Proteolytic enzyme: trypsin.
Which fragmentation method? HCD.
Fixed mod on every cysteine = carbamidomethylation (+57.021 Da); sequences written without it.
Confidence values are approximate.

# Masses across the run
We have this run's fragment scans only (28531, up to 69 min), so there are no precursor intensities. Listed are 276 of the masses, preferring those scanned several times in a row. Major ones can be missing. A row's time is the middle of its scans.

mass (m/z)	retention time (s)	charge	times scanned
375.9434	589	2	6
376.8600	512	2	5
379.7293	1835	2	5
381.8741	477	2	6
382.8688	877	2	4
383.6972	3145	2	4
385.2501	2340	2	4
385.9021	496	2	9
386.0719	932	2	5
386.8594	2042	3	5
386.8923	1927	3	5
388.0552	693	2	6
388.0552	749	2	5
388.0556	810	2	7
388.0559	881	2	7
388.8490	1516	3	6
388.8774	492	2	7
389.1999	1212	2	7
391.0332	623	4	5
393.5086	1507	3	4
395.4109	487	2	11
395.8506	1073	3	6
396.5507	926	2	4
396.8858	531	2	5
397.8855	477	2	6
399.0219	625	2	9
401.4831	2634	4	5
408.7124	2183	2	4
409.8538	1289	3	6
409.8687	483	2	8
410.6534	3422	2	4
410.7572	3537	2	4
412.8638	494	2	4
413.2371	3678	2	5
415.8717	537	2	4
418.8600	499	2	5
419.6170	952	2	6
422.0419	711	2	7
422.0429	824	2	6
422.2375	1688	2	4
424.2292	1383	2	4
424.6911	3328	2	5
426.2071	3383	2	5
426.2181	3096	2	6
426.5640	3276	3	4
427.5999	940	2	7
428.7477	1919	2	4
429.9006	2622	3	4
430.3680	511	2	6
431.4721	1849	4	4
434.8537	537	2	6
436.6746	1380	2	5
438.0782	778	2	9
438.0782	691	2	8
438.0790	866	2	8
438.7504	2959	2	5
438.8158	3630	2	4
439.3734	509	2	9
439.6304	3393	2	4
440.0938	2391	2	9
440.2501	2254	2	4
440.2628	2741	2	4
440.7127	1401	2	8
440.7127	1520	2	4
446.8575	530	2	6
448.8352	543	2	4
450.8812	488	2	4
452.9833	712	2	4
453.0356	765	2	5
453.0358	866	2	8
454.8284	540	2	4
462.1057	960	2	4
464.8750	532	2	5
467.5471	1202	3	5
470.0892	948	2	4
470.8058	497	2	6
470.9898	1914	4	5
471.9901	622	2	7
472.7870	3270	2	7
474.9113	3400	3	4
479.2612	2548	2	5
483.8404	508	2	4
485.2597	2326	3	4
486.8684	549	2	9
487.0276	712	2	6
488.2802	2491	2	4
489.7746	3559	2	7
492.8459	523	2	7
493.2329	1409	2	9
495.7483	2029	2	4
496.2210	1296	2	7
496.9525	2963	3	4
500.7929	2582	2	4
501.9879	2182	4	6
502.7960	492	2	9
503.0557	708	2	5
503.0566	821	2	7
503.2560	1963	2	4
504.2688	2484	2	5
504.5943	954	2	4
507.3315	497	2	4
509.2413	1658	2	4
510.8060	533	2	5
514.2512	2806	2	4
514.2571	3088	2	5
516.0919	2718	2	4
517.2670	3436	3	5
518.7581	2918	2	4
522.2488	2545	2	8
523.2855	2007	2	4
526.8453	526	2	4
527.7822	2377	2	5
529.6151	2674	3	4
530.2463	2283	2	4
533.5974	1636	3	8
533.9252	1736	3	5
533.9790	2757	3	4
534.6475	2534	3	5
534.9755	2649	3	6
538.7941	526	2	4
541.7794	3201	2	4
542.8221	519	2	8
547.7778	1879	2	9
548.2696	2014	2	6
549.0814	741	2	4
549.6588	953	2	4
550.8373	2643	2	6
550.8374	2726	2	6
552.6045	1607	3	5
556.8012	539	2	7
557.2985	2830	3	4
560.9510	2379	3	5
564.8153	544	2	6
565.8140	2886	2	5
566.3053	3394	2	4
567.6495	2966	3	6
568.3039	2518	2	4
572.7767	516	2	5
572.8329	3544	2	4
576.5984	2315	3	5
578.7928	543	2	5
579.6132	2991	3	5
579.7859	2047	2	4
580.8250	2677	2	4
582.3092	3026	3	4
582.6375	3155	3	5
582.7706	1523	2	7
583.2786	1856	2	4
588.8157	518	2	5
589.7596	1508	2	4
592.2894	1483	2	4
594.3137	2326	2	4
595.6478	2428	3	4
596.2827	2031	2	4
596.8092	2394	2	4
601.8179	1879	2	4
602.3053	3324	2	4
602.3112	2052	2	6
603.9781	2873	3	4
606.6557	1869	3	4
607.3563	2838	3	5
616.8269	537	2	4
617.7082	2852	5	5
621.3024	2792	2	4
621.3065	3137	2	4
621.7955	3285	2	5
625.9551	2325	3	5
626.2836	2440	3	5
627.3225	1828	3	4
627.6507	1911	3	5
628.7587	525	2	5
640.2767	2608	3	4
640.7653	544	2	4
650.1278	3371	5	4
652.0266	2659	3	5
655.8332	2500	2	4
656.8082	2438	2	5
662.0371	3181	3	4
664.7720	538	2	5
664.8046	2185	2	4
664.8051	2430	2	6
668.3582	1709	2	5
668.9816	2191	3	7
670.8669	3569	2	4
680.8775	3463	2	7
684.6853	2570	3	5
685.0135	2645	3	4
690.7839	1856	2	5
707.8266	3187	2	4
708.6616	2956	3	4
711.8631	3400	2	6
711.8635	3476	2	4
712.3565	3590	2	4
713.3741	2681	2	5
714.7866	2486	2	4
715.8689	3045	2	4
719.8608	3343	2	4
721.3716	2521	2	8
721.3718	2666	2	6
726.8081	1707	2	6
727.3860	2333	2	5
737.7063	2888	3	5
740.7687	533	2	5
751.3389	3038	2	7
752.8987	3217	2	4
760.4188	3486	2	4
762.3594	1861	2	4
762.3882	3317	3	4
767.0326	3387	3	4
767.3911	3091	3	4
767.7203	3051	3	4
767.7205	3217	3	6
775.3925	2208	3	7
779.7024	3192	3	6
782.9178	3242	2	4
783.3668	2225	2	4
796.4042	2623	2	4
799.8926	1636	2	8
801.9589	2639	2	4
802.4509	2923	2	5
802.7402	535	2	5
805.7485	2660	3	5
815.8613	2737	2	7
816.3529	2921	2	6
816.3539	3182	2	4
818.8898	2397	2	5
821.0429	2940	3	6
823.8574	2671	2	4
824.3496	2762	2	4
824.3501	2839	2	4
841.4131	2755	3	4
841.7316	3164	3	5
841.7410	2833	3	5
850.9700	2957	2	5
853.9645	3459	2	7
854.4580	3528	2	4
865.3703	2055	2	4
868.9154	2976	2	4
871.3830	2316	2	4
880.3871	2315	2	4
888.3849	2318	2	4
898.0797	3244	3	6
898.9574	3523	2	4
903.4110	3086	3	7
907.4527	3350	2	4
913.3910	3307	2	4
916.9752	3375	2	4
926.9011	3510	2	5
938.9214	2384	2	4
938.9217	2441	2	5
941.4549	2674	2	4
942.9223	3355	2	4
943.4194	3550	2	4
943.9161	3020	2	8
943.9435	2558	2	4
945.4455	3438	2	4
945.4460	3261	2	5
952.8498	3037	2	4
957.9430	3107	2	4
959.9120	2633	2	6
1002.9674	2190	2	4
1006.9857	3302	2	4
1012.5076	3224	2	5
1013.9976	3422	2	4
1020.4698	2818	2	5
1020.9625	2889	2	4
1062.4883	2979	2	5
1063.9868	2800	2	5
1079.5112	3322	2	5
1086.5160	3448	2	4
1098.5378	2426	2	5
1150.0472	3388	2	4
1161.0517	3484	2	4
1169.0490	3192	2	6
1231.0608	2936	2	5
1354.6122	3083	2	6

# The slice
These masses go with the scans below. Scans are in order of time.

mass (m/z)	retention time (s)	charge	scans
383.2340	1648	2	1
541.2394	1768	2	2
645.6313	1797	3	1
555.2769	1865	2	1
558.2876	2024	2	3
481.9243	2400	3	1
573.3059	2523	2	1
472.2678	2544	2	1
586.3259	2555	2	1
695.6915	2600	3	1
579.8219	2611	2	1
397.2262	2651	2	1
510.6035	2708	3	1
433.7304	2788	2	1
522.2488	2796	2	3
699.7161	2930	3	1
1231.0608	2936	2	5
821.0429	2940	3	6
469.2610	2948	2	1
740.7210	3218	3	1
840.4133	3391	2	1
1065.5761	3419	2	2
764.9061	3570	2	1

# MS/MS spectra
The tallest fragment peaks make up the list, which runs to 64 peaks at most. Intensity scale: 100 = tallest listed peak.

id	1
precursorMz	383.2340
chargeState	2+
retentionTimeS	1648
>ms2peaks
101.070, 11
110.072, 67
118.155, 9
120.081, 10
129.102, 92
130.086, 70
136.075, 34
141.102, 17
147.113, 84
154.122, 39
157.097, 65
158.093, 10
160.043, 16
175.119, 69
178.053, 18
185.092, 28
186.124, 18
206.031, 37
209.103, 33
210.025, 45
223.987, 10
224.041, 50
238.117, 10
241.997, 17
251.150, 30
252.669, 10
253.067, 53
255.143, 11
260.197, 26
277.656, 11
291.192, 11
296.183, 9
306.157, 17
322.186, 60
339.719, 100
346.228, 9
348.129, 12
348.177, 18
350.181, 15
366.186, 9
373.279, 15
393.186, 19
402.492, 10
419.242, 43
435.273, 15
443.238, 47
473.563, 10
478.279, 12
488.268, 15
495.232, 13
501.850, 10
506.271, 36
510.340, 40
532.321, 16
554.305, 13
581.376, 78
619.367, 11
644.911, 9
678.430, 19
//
Annotation: y1 (147.113), y2 (260.197), y3 (373.279), y4 (510.340), y5 (581.376), y5^2 (291.192), y6 (678.430), y6^2 (339.719), b2 (185.092), b4 (393.186), b5 (506.271), y1-H2O (129.102), y1-NH3 (130.086), b3-H2O (238.117), a2 (157.097), a5 (478.279), int(AH) (209.103), int(HL) (251.150), int(PAH) (306.157), int(AHL) (322.186), int(PAHL) (419.242), int(AHLI) (435.273), int(PAHLI) (532.321), immonium H (110.072)
Candidates:
1. SPAHLIK, secure

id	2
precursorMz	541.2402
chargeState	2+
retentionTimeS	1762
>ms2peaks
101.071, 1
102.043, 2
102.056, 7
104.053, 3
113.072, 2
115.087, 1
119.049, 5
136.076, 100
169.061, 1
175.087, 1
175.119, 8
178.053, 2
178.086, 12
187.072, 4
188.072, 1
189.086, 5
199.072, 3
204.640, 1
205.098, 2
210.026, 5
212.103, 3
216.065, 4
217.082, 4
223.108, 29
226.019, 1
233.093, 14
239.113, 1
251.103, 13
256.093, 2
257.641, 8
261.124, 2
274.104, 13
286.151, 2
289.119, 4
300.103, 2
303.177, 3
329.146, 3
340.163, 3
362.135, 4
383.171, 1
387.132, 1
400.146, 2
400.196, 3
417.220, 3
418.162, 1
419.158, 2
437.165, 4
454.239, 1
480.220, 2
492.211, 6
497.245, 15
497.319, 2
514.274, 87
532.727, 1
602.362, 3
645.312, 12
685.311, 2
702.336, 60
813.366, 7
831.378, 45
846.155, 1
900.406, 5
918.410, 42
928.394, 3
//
Annotation: y1 (175.119), y2 (303.177), y3 (417.220), y4 (514.274), y4^2 (257.641), y5 (645.312), y6 (702.336), y7 (831.378), y8 (918.410), b2 (251.103), b4 (437.165), y2-NH3 (286.151), y3-NH3 (400.196), y4-NH3 (497.245), y6-NH3 (685.311), y7-H2O (813.366), y8-H2O (900.406), b2-H2O (233.093), b3-H2O (362.135), b4-H2O (419.158), a2 (223.108), precursor-NH3^2 (532.727), int(EG-H2O) (169.061), int(EG) (187.072), int(SE-CO) (189.086), int(SE-H2O) (199.072), int(PN) (212.103), int(SE) (217.082), int(SEG-H2O) (256.093), int(SEG) (274.104), int(PNQ) (340.163), immonium Q (101.071), immonium E (102.056), immonium M (104.053), immonium Y (136.076)
Candidates:
1. YSEGMPNQR, secure

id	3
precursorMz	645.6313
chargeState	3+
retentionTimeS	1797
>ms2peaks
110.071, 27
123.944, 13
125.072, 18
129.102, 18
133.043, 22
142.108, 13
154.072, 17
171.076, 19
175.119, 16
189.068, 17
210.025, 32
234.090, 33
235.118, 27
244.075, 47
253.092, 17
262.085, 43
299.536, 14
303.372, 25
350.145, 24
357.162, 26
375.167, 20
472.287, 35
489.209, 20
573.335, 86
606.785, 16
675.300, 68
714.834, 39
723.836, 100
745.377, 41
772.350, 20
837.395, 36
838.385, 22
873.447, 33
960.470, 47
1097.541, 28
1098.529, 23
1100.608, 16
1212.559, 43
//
Annotation: y1 (175.119), y4 (472.287), y5 (573.335), y7 (745.377), y9 (873.447), y10 (960.470), y11 (1097.541), y12 (1212.559), y12^2 (606.785), y13^2 (675.300), y14^2 (723.836), y16^2 (837.395), b2 (262.085), b3 (375.167), b4 (489.209), y14-H2O^2 (714.834), y15-NH3^2 (772.350), b2-H2O (244.075), b3-H2O (357.162), a1 (133.043), a2 (234.090), int(PH) (235.118), int(HD) (253.092), int(PHD) (350.145), immonium H (110.071)
Candidates:
1. CTLNPHDHSGAGDTPISR, secure

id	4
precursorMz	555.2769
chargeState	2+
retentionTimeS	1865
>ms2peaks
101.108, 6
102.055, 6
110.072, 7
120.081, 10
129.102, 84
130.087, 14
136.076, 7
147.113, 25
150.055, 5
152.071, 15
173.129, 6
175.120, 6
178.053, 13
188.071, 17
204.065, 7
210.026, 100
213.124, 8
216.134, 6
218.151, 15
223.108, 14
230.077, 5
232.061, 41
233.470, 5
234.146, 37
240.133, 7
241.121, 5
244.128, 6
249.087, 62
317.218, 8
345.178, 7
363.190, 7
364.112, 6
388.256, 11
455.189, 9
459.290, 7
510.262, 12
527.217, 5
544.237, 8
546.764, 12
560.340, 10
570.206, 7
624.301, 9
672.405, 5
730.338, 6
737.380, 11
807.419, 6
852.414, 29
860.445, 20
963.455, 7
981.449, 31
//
Annotation: y1 (147.113), y2 (234.146), y3 (363.190), y4 (510.262), y5 (624.301), y6 (737.380), y7 (852.414), y8 (981.449), b8 (963.455), y1-H2O (129.102), y1-NH3 (130.087), y2-H2O (216.134), b2-H2O (240.133), b2-NH3 (241.121), b6-NH3 (730.338), a1 (101.108), a3 (345.178), precursor-NH3^2 (546.764), immonium E (102.055), immonium F (120.081)
Candidates:
1. KEDLNFESK, secure

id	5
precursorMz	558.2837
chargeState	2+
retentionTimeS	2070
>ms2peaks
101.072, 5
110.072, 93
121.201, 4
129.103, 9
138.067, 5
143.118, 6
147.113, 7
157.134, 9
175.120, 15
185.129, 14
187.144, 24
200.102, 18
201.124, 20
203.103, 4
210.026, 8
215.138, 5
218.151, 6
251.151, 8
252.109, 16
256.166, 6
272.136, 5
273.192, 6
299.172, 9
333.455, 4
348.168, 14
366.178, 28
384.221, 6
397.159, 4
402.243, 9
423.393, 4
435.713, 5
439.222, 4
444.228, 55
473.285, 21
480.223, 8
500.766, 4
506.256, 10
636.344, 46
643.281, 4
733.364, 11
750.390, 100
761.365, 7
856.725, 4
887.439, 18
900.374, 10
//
Annotation: y1 (175.120), y3 (402.243), y4 (473.285), y5 (636.344), y6 (750.390), y7 (887.439), y7^2 (444.228), y8^2 (500.766), b3 (366.178), b4 (480.223), b5 (643.281), y2-NH3 (272.136), y6-NH3 (733.364), y7-NH3^2 (435.713), b3-H2O (348.168), a2 (201.124), int(AL-CO) (157.134), int(AL) (185.129), int(LH) (251.151), int(HN) (252.109), int(ALN) (299.172), immonium H (110.072)
Candidates:
1. DLHNYALNR, secure

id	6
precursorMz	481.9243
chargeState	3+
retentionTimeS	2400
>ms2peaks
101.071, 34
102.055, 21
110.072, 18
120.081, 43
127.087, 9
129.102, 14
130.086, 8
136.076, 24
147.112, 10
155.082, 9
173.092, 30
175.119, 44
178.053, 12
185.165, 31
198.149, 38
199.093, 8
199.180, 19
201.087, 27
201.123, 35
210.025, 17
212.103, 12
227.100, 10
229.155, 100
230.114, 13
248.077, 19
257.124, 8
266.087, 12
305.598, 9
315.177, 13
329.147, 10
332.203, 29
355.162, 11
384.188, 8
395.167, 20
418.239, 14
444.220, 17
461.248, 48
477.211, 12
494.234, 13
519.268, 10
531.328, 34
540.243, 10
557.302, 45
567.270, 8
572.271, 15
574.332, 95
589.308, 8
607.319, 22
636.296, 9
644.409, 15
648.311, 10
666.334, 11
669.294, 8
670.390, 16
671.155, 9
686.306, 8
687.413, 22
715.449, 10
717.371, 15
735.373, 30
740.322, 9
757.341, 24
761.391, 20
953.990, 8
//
Annotation: y1 (175.119), y2 (332.203), y3 (461.248), y4 (574.332), y5 (687.413), b2 (201.087), b3 (329.147), b6 (572.271), b7 (686.306), b8 (757.341), y2-NH3 (315.177), y3-NH3 (444.220), y4-NH3 (557.302), y5-NH3 (670.390), b7-NH3 (669.294), b8-NH3 (740.322), a2 (173.092), int(AAN) (257.124), immonium Q (101.071), immonium E (102.055)
Candidates:
1. AEQTAANALLER[+0.9840]R, probable

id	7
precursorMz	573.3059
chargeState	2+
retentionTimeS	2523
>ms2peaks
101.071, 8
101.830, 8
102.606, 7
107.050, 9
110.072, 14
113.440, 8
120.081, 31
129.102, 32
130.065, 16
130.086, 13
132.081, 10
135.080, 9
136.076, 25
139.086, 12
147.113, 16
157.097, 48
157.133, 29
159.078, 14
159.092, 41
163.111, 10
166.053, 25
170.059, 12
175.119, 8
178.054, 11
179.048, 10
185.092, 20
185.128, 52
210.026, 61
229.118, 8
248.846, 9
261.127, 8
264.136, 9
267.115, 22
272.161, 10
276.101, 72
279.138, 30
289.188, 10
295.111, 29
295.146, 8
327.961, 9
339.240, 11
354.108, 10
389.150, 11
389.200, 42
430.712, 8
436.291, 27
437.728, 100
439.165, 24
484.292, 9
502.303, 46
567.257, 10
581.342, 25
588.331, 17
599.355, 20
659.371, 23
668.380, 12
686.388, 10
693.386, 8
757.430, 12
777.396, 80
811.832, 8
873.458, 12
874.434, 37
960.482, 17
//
Annotation: y1 (179.048), y2 (276.101), y3 (439.165), y4 (567.257), y6 (777.396), y6^2 (389.200), y7^2 (437.728), b2 (185.128), b3 (272.161), a2 (157.133), int(PLK) (339.240), int(PPLK) (436.291), int(PLKY) (502.303), int(PPLKY) (599.355), immonium Y (136.076)
Candidates:
1. IASPPLKYPC, secure

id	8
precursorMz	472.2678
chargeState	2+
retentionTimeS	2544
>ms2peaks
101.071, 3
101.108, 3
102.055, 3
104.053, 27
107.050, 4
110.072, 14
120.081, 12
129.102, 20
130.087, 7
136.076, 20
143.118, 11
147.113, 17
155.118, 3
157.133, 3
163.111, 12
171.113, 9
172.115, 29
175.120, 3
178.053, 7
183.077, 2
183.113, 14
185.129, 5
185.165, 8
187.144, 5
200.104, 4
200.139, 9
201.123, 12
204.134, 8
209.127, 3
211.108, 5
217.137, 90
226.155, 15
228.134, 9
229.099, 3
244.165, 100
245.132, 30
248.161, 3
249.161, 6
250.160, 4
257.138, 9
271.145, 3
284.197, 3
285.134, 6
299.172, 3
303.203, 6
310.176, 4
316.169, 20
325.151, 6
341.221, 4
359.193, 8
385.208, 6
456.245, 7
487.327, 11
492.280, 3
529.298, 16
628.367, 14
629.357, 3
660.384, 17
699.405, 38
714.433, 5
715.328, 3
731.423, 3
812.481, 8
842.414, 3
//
Annotation: y1 (147.113), y2 (244.165), y3 (359.193), y5 (529.298), y6 (628.367), y7 (699.405), y8 (812.481), b2 (245.132), b3 (316.169), y1-H2O (129.102), y1-NH3 (130.087), y2-H2O (226.155), a2 (217.137), int(AV-CO) (143.118), int(LA-CO) (157.133), int(AV) (171.113), int(LA) (185.129), int(AVG) (228.134), int(LAV) (284.197), int(LAVG) (341.221), int(VGID) (385.208), immonium K (101.108), immonium M (104.053)
Candidates:
1. MLAVGIDPK, secure

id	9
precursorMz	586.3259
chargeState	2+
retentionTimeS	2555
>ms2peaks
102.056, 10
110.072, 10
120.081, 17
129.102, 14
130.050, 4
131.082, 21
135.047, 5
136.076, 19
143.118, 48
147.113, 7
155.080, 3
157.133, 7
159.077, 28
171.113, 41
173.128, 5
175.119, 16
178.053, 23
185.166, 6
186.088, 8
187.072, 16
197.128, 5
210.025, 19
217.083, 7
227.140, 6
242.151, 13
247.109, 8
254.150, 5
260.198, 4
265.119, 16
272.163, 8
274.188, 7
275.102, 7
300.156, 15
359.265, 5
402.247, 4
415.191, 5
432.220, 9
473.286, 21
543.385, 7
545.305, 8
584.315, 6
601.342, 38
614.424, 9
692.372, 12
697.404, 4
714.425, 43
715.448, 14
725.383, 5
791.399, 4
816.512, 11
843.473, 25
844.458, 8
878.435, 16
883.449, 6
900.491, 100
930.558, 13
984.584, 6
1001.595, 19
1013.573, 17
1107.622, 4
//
Annotation: y1 (175.119), y2 (274.188), y3 (402.247), y4 (473.286), y5 (601.342), y6 (714.425), y7 (843.473), y8 (900.491), y9 (1013.573), b2 (159.077), b3 (272.163), y5-NH3 (584.315), y6-NH3 (697.404), b3-H2O (254.150), a2 (131.082), int(LG-CO) (143.118), int(LG) (171.113), int(GE) (187.072), int(LQ) (242.151), int(LGE) (300.156), immonium E (102.056)
Candidates:
1. SALGELQAQVR, secure

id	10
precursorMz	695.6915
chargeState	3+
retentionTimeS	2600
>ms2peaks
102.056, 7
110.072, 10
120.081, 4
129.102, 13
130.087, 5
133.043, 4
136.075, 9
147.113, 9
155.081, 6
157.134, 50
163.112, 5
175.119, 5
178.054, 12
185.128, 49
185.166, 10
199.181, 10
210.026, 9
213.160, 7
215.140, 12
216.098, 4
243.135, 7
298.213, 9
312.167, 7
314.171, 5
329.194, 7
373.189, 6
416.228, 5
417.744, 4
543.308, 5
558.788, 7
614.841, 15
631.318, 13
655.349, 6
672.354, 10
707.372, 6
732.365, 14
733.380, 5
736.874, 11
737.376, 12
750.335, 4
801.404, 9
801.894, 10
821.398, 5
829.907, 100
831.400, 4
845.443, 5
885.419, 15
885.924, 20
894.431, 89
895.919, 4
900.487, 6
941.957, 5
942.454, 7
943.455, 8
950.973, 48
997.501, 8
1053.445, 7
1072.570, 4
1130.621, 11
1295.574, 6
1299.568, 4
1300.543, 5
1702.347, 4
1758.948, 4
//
Annotation: y1 (175.119), y3 (329.194), y4 (416.228), y6 (631.318), y7 (732.365), y8 (845.443), y10 (1072.570), y11^2 (614.841), y12^2 (672.354), y13^2 (736.874), y14^2 (801.404), y15^2 (829.907), y16^2 (894.431), y17^2 (950.973), b2 (185.128), b3 (298.213), y3-NH3 (312.167), y9-NH3 (942.454), y15-NH3^2 (821.398), y16-H2O^2 (885.419), y16-NH3^2 (885.924), y17-H2O^2 (941.957), a2 (157.134), int(PG) (155.081), int(LT) (215.140), int(SQ) (216.098), int(LE) (243.135), immonium E (102.056), y13^2 isotope (737.376), y9-NH3 isotope (943.455)
Candidates:
1. ALLEGEEDRLNLTSQSPGR, uncertain
2. ALIEGEEDRLNLTSQSPGR, uncertain

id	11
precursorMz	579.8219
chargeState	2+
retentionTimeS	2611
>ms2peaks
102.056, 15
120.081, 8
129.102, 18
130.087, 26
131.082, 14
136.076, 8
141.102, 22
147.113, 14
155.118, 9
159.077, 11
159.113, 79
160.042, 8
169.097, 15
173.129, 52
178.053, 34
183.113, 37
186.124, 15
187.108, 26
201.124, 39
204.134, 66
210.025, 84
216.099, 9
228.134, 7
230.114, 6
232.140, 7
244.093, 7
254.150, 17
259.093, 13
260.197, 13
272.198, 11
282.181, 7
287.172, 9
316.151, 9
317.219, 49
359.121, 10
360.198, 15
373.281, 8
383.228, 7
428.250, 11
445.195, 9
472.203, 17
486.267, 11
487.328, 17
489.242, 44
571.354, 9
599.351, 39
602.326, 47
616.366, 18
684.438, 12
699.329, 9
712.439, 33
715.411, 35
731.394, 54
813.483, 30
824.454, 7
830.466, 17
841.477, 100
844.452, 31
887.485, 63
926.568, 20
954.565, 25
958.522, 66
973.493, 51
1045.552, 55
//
Annotation: y1 (147.113), y2 (260.197), y3 (373.281), y4 (487.328), y5 (616.366), y6 (731.394), y7 (830.466), y8 (887.485), y9 (958.522), y10 (1045.552), b2 (201.124), b5 (428.250), y1-H2O (129.102), y1-NH3 (130.087), b2-H2O (183.113), b3-H2O (254.150), a2 (173.129), int(SAG) (216.099), int(AGV) (228.134), int(DEN) (359.121), int(DENL) (472.203), immonium E (102.056)
Candidates:
1. LSAGVDENLLK, secure
Probably co-isolated: SVEELIEQGR/2 at m/z 580.30, with b2 (187.108), y2 (232.140), b3 (316.151), y3 (360.198), b4 (445.195), y4 (489.242), y5 (602.326), y6 (715.411), y7 (844.452), y8 (973.493)

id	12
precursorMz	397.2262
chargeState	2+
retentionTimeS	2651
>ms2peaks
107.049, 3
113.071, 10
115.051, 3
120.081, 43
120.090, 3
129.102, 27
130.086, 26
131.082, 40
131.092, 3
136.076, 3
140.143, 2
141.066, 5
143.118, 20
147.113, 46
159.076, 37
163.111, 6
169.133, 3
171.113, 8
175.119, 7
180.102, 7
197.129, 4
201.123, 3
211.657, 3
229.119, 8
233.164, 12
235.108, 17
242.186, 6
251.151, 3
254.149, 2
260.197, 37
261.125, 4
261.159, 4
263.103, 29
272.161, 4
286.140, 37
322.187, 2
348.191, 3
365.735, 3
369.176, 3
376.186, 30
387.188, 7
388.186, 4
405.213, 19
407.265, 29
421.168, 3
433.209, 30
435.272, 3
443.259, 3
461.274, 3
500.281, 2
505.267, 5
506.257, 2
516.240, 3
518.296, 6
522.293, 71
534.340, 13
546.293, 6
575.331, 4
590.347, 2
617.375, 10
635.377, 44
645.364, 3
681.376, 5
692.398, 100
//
Annotation: y1 (147.113), y2 (260.197), y3 (407.265), y4 (522.293), y5 (635.377), y6 (692.398), b2 (159.076), b3 (272.161), b4 (387.188), y1-H2O (129.102), y1-NH3 (130.086), y2-H2O (242.186), y4-NH3 (505.267), b2-H2O (141.066), b3-H2O (254.149), b4-H2O (369.176), a2 (131.082), int(GI-CO) (143.118), int(GI) (171.113), int(ID-CO) (201.123), int(ID) (229.119), int(FI-CO) (233.164), int(DF-CO) (235.108), int(FI) (261.159), int(DF) (263.103), int(GID) (286.140), int(IDF) (376.186), int(GIDF) (433.209), immonium F (120.081)
Candidates:
1. TGIDFIK, secure

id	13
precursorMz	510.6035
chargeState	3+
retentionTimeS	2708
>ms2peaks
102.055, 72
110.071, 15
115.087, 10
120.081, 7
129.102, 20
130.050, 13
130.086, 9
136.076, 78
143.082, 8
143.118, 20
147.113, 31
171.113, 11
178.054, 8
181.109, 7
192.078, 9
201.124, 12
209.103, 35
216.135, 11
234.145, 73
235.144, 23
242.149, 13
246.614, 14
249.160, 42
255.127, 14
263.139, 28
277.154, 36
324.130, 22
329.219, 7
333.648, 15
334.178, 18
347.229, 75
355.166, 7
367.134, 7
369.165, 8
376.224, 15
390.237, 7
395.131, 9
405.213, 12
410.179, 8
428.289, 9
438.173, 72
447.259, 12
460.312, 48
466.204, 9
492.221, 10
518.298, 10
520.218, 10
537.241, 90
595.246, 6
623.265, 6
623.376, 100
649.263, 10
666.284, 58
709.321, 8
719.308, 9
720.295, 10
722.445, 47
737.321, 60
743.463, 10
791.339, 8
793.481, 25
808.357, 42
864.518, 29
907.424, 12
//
Annotation: y1 (147.113), y2 (234.145), y3 (347.229), y4 (460.312), y5 (623.376), y6 (722.445), y7 (793.481), y8 (864.518), b2 (209.103), b3 (324.130), b4 (438.173), b5 (537.241), b6 (666.284), b6^2 (333.648), b7 (737.321), b7^2 (369.165), b8 (808.357), b9 (907.424), y1-H2O (129.102), y1-NH3 (130.086), y2-H2O (216.135), y3-H2O (329.219), b5-NH3 (520.218), b6-NH3 (649.263), b7-H2O (719.308), b7-NH3 (720.295), b8-NH3 (791.339), a2 (181.109), a4 (410.179), int(AA-CO) (115.087), int(AA) (143.082), int(AV-CO) (143.118), int(AV) (171.113), int(LS) (201.124), int(VY-CO) (235.144), int(AAV) (242.149), int(YI-CO) (249.160), int(VY) (263.139), int(YI) (277.154), int(AVY) (334.178), int(HDN) (367.134), int(VYI) (376.224), int(YIL) (390.237), int(AAVY) (405.213), int(AVYI) (447.259), int(HDNV) (466.204), immonium E (102.055), immonium H (110.071), immonium Y (136.076)
Candidates:
1. AHDNVEAAVYILSK, secure

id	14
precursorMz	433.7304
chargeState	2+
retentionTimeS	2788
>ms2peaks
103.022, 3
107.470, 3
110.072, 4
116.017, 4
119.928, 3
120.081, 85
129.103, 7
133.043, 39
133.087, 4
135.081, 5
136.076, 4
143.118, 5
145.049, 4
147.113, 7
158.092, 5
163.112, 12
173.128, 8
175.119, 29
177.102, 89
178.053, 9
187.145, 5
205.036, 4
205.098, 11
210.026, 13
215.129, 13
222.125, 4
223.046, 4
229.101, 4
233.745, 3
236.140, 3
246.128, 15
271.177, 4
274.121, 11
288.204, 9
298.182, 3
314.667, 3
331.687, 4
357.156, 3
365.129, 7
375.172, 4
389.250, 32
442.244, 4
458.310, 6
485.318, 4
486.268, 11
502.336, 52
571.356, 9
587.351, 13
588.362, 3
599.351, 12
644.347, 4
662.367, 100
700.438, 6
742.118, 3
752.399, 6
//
Annotation: y1 (175.119), y2 (288.204), y3 (389.250), y4 (502.336), y5 (662.367), y5^2 (331.687), b2 (205.098), b3 (365.129), y1-NH3 (158.092), y2-NH3 (271.177), a2 (177.102), int(CL-CO) (246.128), int(CL) (274.121), int(CLT) (375.172), immonium F (120.081), immonium C(cam) (133.043)
Candidates:
1. GFCLTLR, uncertain
2. GFCLTIR, uncertain

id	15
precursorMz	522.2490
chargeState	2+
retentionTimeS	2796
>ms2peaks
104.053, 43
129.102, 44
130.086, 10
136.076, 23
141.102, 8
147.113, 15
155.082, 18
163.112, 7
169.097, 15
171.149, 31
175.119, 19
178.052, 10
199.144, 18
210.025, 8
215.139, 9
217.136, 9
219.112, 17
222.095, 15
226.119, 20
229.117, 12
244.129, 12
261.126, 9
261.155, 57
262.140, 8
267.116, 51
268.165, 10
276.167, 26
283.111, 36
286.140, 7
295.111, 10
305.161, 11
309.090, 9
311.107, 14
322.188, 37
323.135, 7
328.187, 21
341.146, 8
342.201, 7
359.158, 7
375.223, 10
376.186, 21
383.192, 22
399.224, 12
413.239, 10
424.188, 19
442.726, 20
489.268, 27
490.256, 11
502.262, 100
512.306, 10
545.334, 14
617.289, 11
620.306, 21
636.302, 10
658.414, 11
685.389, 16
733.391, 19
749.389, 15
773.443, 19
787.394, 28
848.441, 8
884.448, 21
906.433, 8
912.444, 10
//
Annotation: y1 (147.113), y2 (261.155), y3 (376.186), y4 (489.268), y5 (620.306), y6 (733.391), b2 (311.107), b3 (424.188), y1-H2O (129.102), y1-NH3 (130.086), y2-NH3 (244.129), y3-NH3 (359.158), a2 (283.111), immonium M (104.053), immonium Y (136.076)
Candidates:
1. M[+15.9949]YLMLDNK, probable
2. MYLM[+15.9949]LDNK, outside chance
Probably co-isolated: VVEIAPAPGLDPETR/3 at m/z 521.95, with y1 (175.119), b2 (199.144), y2 (276.167), b3 (328.187), y4 (502.262), b5 (512.306), y5 (617.289), y7 (787.394), y8 (884.448)

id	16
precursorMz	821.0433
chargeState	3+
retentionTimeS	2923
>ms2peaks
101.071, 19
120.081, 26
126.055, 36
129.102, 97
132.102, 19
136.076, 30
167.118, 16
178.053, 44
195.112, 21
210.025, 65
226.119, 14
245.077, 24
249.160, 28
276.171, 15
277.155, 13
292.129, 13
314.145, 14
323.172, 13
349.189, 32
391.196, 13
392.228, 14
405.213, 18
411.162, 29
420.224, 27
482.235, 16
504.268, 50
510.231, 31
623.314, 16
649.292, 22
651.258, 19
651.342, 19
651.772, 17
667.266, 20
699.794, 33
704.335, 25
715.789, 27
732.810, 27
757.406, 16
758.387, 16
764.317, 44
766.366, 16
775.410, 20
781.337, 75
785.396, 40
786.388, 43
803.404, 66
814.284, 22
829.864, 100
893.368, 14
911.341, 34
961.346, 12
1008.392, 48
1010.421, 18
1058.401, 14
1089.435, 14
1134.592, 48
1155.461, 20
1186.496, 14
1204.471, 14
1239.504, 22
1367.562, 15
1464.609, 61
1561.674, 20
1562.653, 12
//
Annotation: y1 (132.102), y4 (504.268), y5 (651.342), y6 (766.366), y8 (1010.421), y11 (1239.504), y13 (1367.562), y14 (1464.609), y14^2 (732.810), y15 (1561.674), y15^2 (781.337), y16^2 (829.864), b2 (277.155), b3 (405.213), b7 (704.335), b8 (803.404), b8-H2O (785.396), b8-NH3 (786.388), a2 (249.160), a8 (775.410), int(PP-CO) (167.118), int(PP) (195.112), int(PGA) (226.119), int(DE) (245.077), int(FK) (276.171), int(YQ) (292.129), int(QGQ) (314.145), int(PPGA) (323.172), int(PPPG) (349.189), int(DFK) (391.196), int(PPPGA) (420.224), immonium Q (101.071), immonium F (120.081), immonium Y (136.076)
Candidates:
1. LYQGQGGVPPPGAGGDDEDFKDEL, secure

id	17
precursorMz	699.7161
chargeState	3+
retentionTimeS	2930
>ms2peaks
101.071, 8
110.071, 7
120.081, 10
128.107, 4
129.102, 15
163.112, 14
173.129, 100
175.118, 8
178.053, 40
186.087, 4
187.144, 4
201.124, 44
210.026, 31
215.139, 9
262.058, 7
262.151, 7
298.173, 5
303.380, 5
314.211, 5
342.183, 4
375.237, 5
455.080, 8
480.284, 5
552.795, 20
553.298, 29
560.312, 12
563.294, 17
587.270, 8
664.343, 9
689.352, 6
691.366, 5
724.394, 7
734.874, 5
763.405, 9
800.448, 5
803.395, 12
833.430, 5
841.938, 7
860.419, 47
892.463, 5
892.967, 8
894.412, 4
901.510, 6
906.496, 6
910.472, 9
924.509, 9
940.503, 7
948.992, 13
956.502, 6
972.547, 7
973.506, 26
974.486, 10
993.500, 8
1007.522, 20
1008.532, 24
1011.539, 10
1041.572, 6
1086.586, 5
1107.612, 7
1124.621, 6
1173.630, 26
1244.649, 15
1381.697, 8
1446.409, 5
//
Annotation: y1 (175.118), y2 (262.151), y3 (375.237), y5 (560.312), y6 (689.352), y7 (803.395), y8 (860.419), y9 (973.506), y10 (1086.586), y11 (1173.630), y12 (1244.649), y13 (1381.697), y13^2 (691.366), y14^2 (734.874), y16^2 (841.938), y17^2 (892.463), y18^2 (948.992), b2 (201.124), b3 (314.211), b9 (924.509), b10 (1011.539), b11 (1124.621), y16-NH3^2 (833.430), y18-NH3^2 (940.503), b9-H2O (906.496), a2 (173.129), int(NA) (186.087), int(LT-CO) (187.144), int(LT) (215.139), immonium H (110.071), y17^2 isotope (892.967)
Candidates:
1. TVLTTLSHASILGNENAISR, secure

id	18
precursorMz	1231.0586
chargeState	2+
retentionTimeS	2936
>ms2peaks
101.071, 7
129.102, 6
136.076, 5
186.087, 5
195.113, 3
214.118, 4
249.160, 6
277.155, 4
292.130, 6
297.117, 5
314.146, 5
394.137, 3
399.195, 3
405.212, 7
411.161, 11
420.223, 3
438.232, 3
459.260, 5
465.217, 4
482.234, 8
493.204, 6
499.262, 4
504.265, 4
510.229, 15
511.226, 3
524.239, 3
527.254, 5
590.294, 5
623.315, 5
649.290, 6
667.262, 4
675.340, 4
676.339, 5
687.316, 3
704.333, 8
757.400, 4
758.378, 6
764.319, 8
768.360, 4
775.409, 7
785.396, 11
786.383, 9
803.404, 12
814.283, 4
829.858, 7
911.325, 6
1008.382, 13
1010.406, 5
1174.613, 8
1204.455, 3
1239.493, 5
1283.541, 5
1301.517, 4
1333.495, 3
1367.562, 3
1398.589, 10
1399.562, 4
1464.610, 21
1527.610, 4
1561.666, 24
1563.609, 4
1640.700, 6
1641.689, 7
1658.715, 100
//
Same neutral mass as scan 16, in a different charge state and at about the same time. Shared peaks include that scan's b7, b8, y4, y11, y13, y14, y15 and y16^2.
Annotation: y4 (504.265), y11 (1239.493), y13 (1367.562), y14 (1464.610), y15 (1561.666), y16 (1658.715), y16^2 (829.858), b2 (277.155), b3 (405.212), b5 (590.294), b7 (704.333), b8 (803.404), y16-H2O (1640.700), y16-NH3 (1641.689), b7-NH3 (687.316), b8-H2O (785.396), b8-NH3 (786.383), a2 (249.160), a7 (676.339), a8 (775.409), int(QG) (186.087), int(PP) (195.113), int(GGV) (214.118), int(YQ) (292.130), int(QGQ) (314.146), int(PPPGA) (420.223), immonium Q (101.071), immonium Y (136.076)
Candidates:
1. LYQGQGGVPPPGAGGDDEDFKDEL, probable

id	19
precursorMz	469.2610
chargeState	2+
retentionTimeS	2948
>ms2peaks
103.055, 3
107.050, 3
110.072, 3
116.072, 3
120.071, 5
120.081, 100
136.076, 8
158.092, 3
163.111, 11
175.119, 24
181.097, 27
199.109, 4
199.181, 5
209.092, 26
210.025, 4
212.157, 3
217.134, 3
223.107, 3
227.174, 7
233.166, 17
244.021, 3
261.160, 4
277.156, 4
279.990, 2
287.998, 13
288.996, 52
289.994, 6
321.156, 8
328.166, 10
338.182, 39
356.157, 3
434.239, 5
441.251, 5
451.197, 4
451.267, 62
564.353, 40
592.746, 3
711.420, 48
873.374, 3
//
Annotation: y1 (175.119), y2 (338.182), y3 (451.267), y4 (564.353), y5 (711.420), y1-NH3 (158.092), y2-NH3 (321.156), y3-NH3 (434.239), b2-H2O (209.092), b3-H2O (356.157), a2 (199.109), int(LL-CO) (199.181), int(LL) (227.174), int(FL-CO) (233.166), int(FL) (261.160), int(LY) (277.156), immonium F (120.081), immonium Y (136.076)
Candidates:
1. EPFLLYR, secure

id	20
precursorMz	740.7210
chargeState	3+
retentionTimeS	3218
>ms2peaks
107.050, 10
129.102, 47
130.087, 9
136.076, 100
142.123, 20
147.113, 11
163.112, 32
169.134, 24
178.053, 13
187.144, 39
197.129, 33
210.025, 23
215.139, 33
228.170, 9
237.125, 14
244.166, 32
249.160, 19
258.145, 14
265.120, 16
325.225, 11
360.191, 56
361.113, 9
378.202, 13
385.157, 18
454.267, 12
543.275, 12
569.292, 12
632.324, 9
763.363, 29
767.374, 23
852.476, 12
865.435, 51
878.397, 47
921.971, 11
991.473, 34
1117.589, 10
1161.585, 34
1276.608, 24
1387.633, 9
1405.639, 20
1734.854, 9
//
Annotation: y1 (147.113), y5 (632.324), y6 (763.363), y7 (878.397), y8 (991.473), y10 (1161.585), y11 (1276.608), y12 (1405.639), y13^2 (767.374), y15^2 (865.435), y16^2 (921.971), b2 (215.139), b3 (378.202), y1-H2O (129.102), y1-NH3 (130.087), y2-H2O (258.145), y12-H2O (1387.633), b2-H2O (197.129), b3-H2O (360.191), a2 (187.144), int(VK) (228.170), int(TY-CO) (237.125), int(TY) (265.120), int(PVK) (325.225), int(PVKE) (454.267), int(PVKEN[+0.9840]) (569.292), immonium Y (136.076)
Candidates:
1. ITYLPVKEN[+0.9840]GIIDMNELEK, secure

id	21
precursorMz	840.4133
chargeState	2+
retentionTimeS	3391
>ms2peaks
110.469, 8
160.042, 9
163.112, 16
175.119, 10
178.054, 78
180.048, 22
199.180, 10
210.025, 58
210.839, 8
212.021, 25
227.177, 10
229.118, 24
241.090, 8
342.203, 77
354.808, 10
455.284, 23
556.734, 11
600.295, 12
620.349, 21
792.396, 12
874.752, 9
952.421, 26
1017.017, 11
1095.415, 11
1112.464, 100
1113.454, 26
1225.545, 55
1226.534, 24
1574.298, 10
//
Annotation: y1 (175.119), y5 (620.349), y7 (792.396), y8 (952.421), y9 (1112.464), y9^2 (556.734), y10 (1225.545), b2 (229.118), b3 (342.203), b4 (455.284), y9-NH3 (1095.415), int(LL-CO) (199.180), int(LL) (227.177)
Candidates:
1. IDLLICCGDFQAVR, secure

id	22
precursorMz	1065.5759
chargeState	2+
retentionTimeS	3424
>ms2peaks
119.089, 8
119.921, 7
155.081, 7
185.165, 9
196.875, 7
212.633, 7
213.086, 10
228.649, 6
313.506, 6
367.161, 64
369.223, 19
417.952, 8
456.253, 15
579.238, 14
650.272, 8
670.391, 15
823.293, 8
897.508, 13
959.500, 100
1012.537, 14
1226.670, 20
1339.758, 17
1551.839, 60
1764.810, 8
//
Annotation: y3 (369.223), y4 (456.253), y6 (670.391), y8 (897.508), y9 (1012.537), y11 (1226.670), y12 (1339.758), y14 (1551.839), y18^2 (959.500), a2 (185.165), int(PG) (155.081), int(PD) (213.086), int(PGPD) (367.161), int(PGPDPD) (579.238)
Candidates:
1. VLPGPDPDLTLDQVTISPPR, probable

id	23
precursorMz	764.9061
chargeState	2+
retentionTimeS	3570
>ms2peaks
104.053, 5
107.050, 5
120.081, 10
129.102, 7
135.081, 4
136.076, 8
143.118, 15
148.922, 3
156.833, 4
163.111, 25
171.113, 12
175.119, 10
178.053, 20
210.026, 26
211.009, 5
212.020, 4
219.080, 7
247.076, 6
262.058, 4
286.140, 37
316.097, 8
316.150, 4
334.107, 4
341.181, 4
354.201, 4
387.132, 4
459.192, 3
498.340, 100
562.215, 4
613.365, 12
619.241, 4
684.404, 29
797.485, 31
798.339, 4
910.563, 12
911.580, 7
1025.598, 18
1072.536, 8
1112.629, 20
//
Annotation: y1 (175.119), y4 (498.340), y5 (613.365), y6 (684.404), y7 (797.485), y8 (910.563), y9 (1025.598), y10 (1112.629), b2 (171.113), b3 (286.140), b6 (619.241), a2 (143.118), int(MS) (219.080), int(DM) (247.076), int(DMS-H2O) (316.097), int(SDL) (316.150), int(DMS) (334.107), immonium M (104.053)
Candidates:
1. GLDMSDLLADPILR, secure

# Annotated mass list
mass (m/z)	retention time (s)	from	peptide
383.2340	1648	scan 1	SPAHLIK
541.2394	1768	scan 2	YSEGMPNQR
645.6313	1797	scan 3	CTLNPHDHSGAGDTPISR
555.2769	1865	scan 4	KEDLNFESK
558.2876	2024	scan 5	DLHNYALNR
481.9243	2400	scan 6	AEQTAANALLER[+0.9840]R
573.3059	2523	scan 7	IASPPLKYPC
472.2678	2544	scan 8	MLAVGIDPK
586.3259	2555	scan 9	SALGELQAQVR
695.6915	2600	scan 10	ALLEGEEDRLNLTSQSPGR (I or L uncertain)
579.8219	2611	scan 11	LSAGVDENLLK
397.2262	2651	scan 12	TGIDFIK
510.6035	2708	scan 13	AHDNVEAAVYILSK
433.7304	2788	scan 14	GFCLTLR (I or L uncertain)
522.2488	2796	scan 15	M[+15.9949]YLMLDNK (site uncertain)
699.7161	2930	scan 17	TVLTTLSHASILGNENAISR
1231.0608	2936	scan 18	LYQGQGGVPPPGAGGDDEDFKDEL
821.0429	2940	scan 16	LYQGQGGVPPPGAGGDDEDFKDEL
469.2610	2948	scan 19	EPFLLYR
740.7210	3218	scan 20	ITYLPVKEN[+0.9840]GIIDMNELEK
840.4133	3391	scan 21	IDLLICCGDFQAVR
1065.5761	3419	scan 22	VLPGPDPDLTLDQVTISPPR
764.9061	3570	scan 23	GLDMSDLLADPILR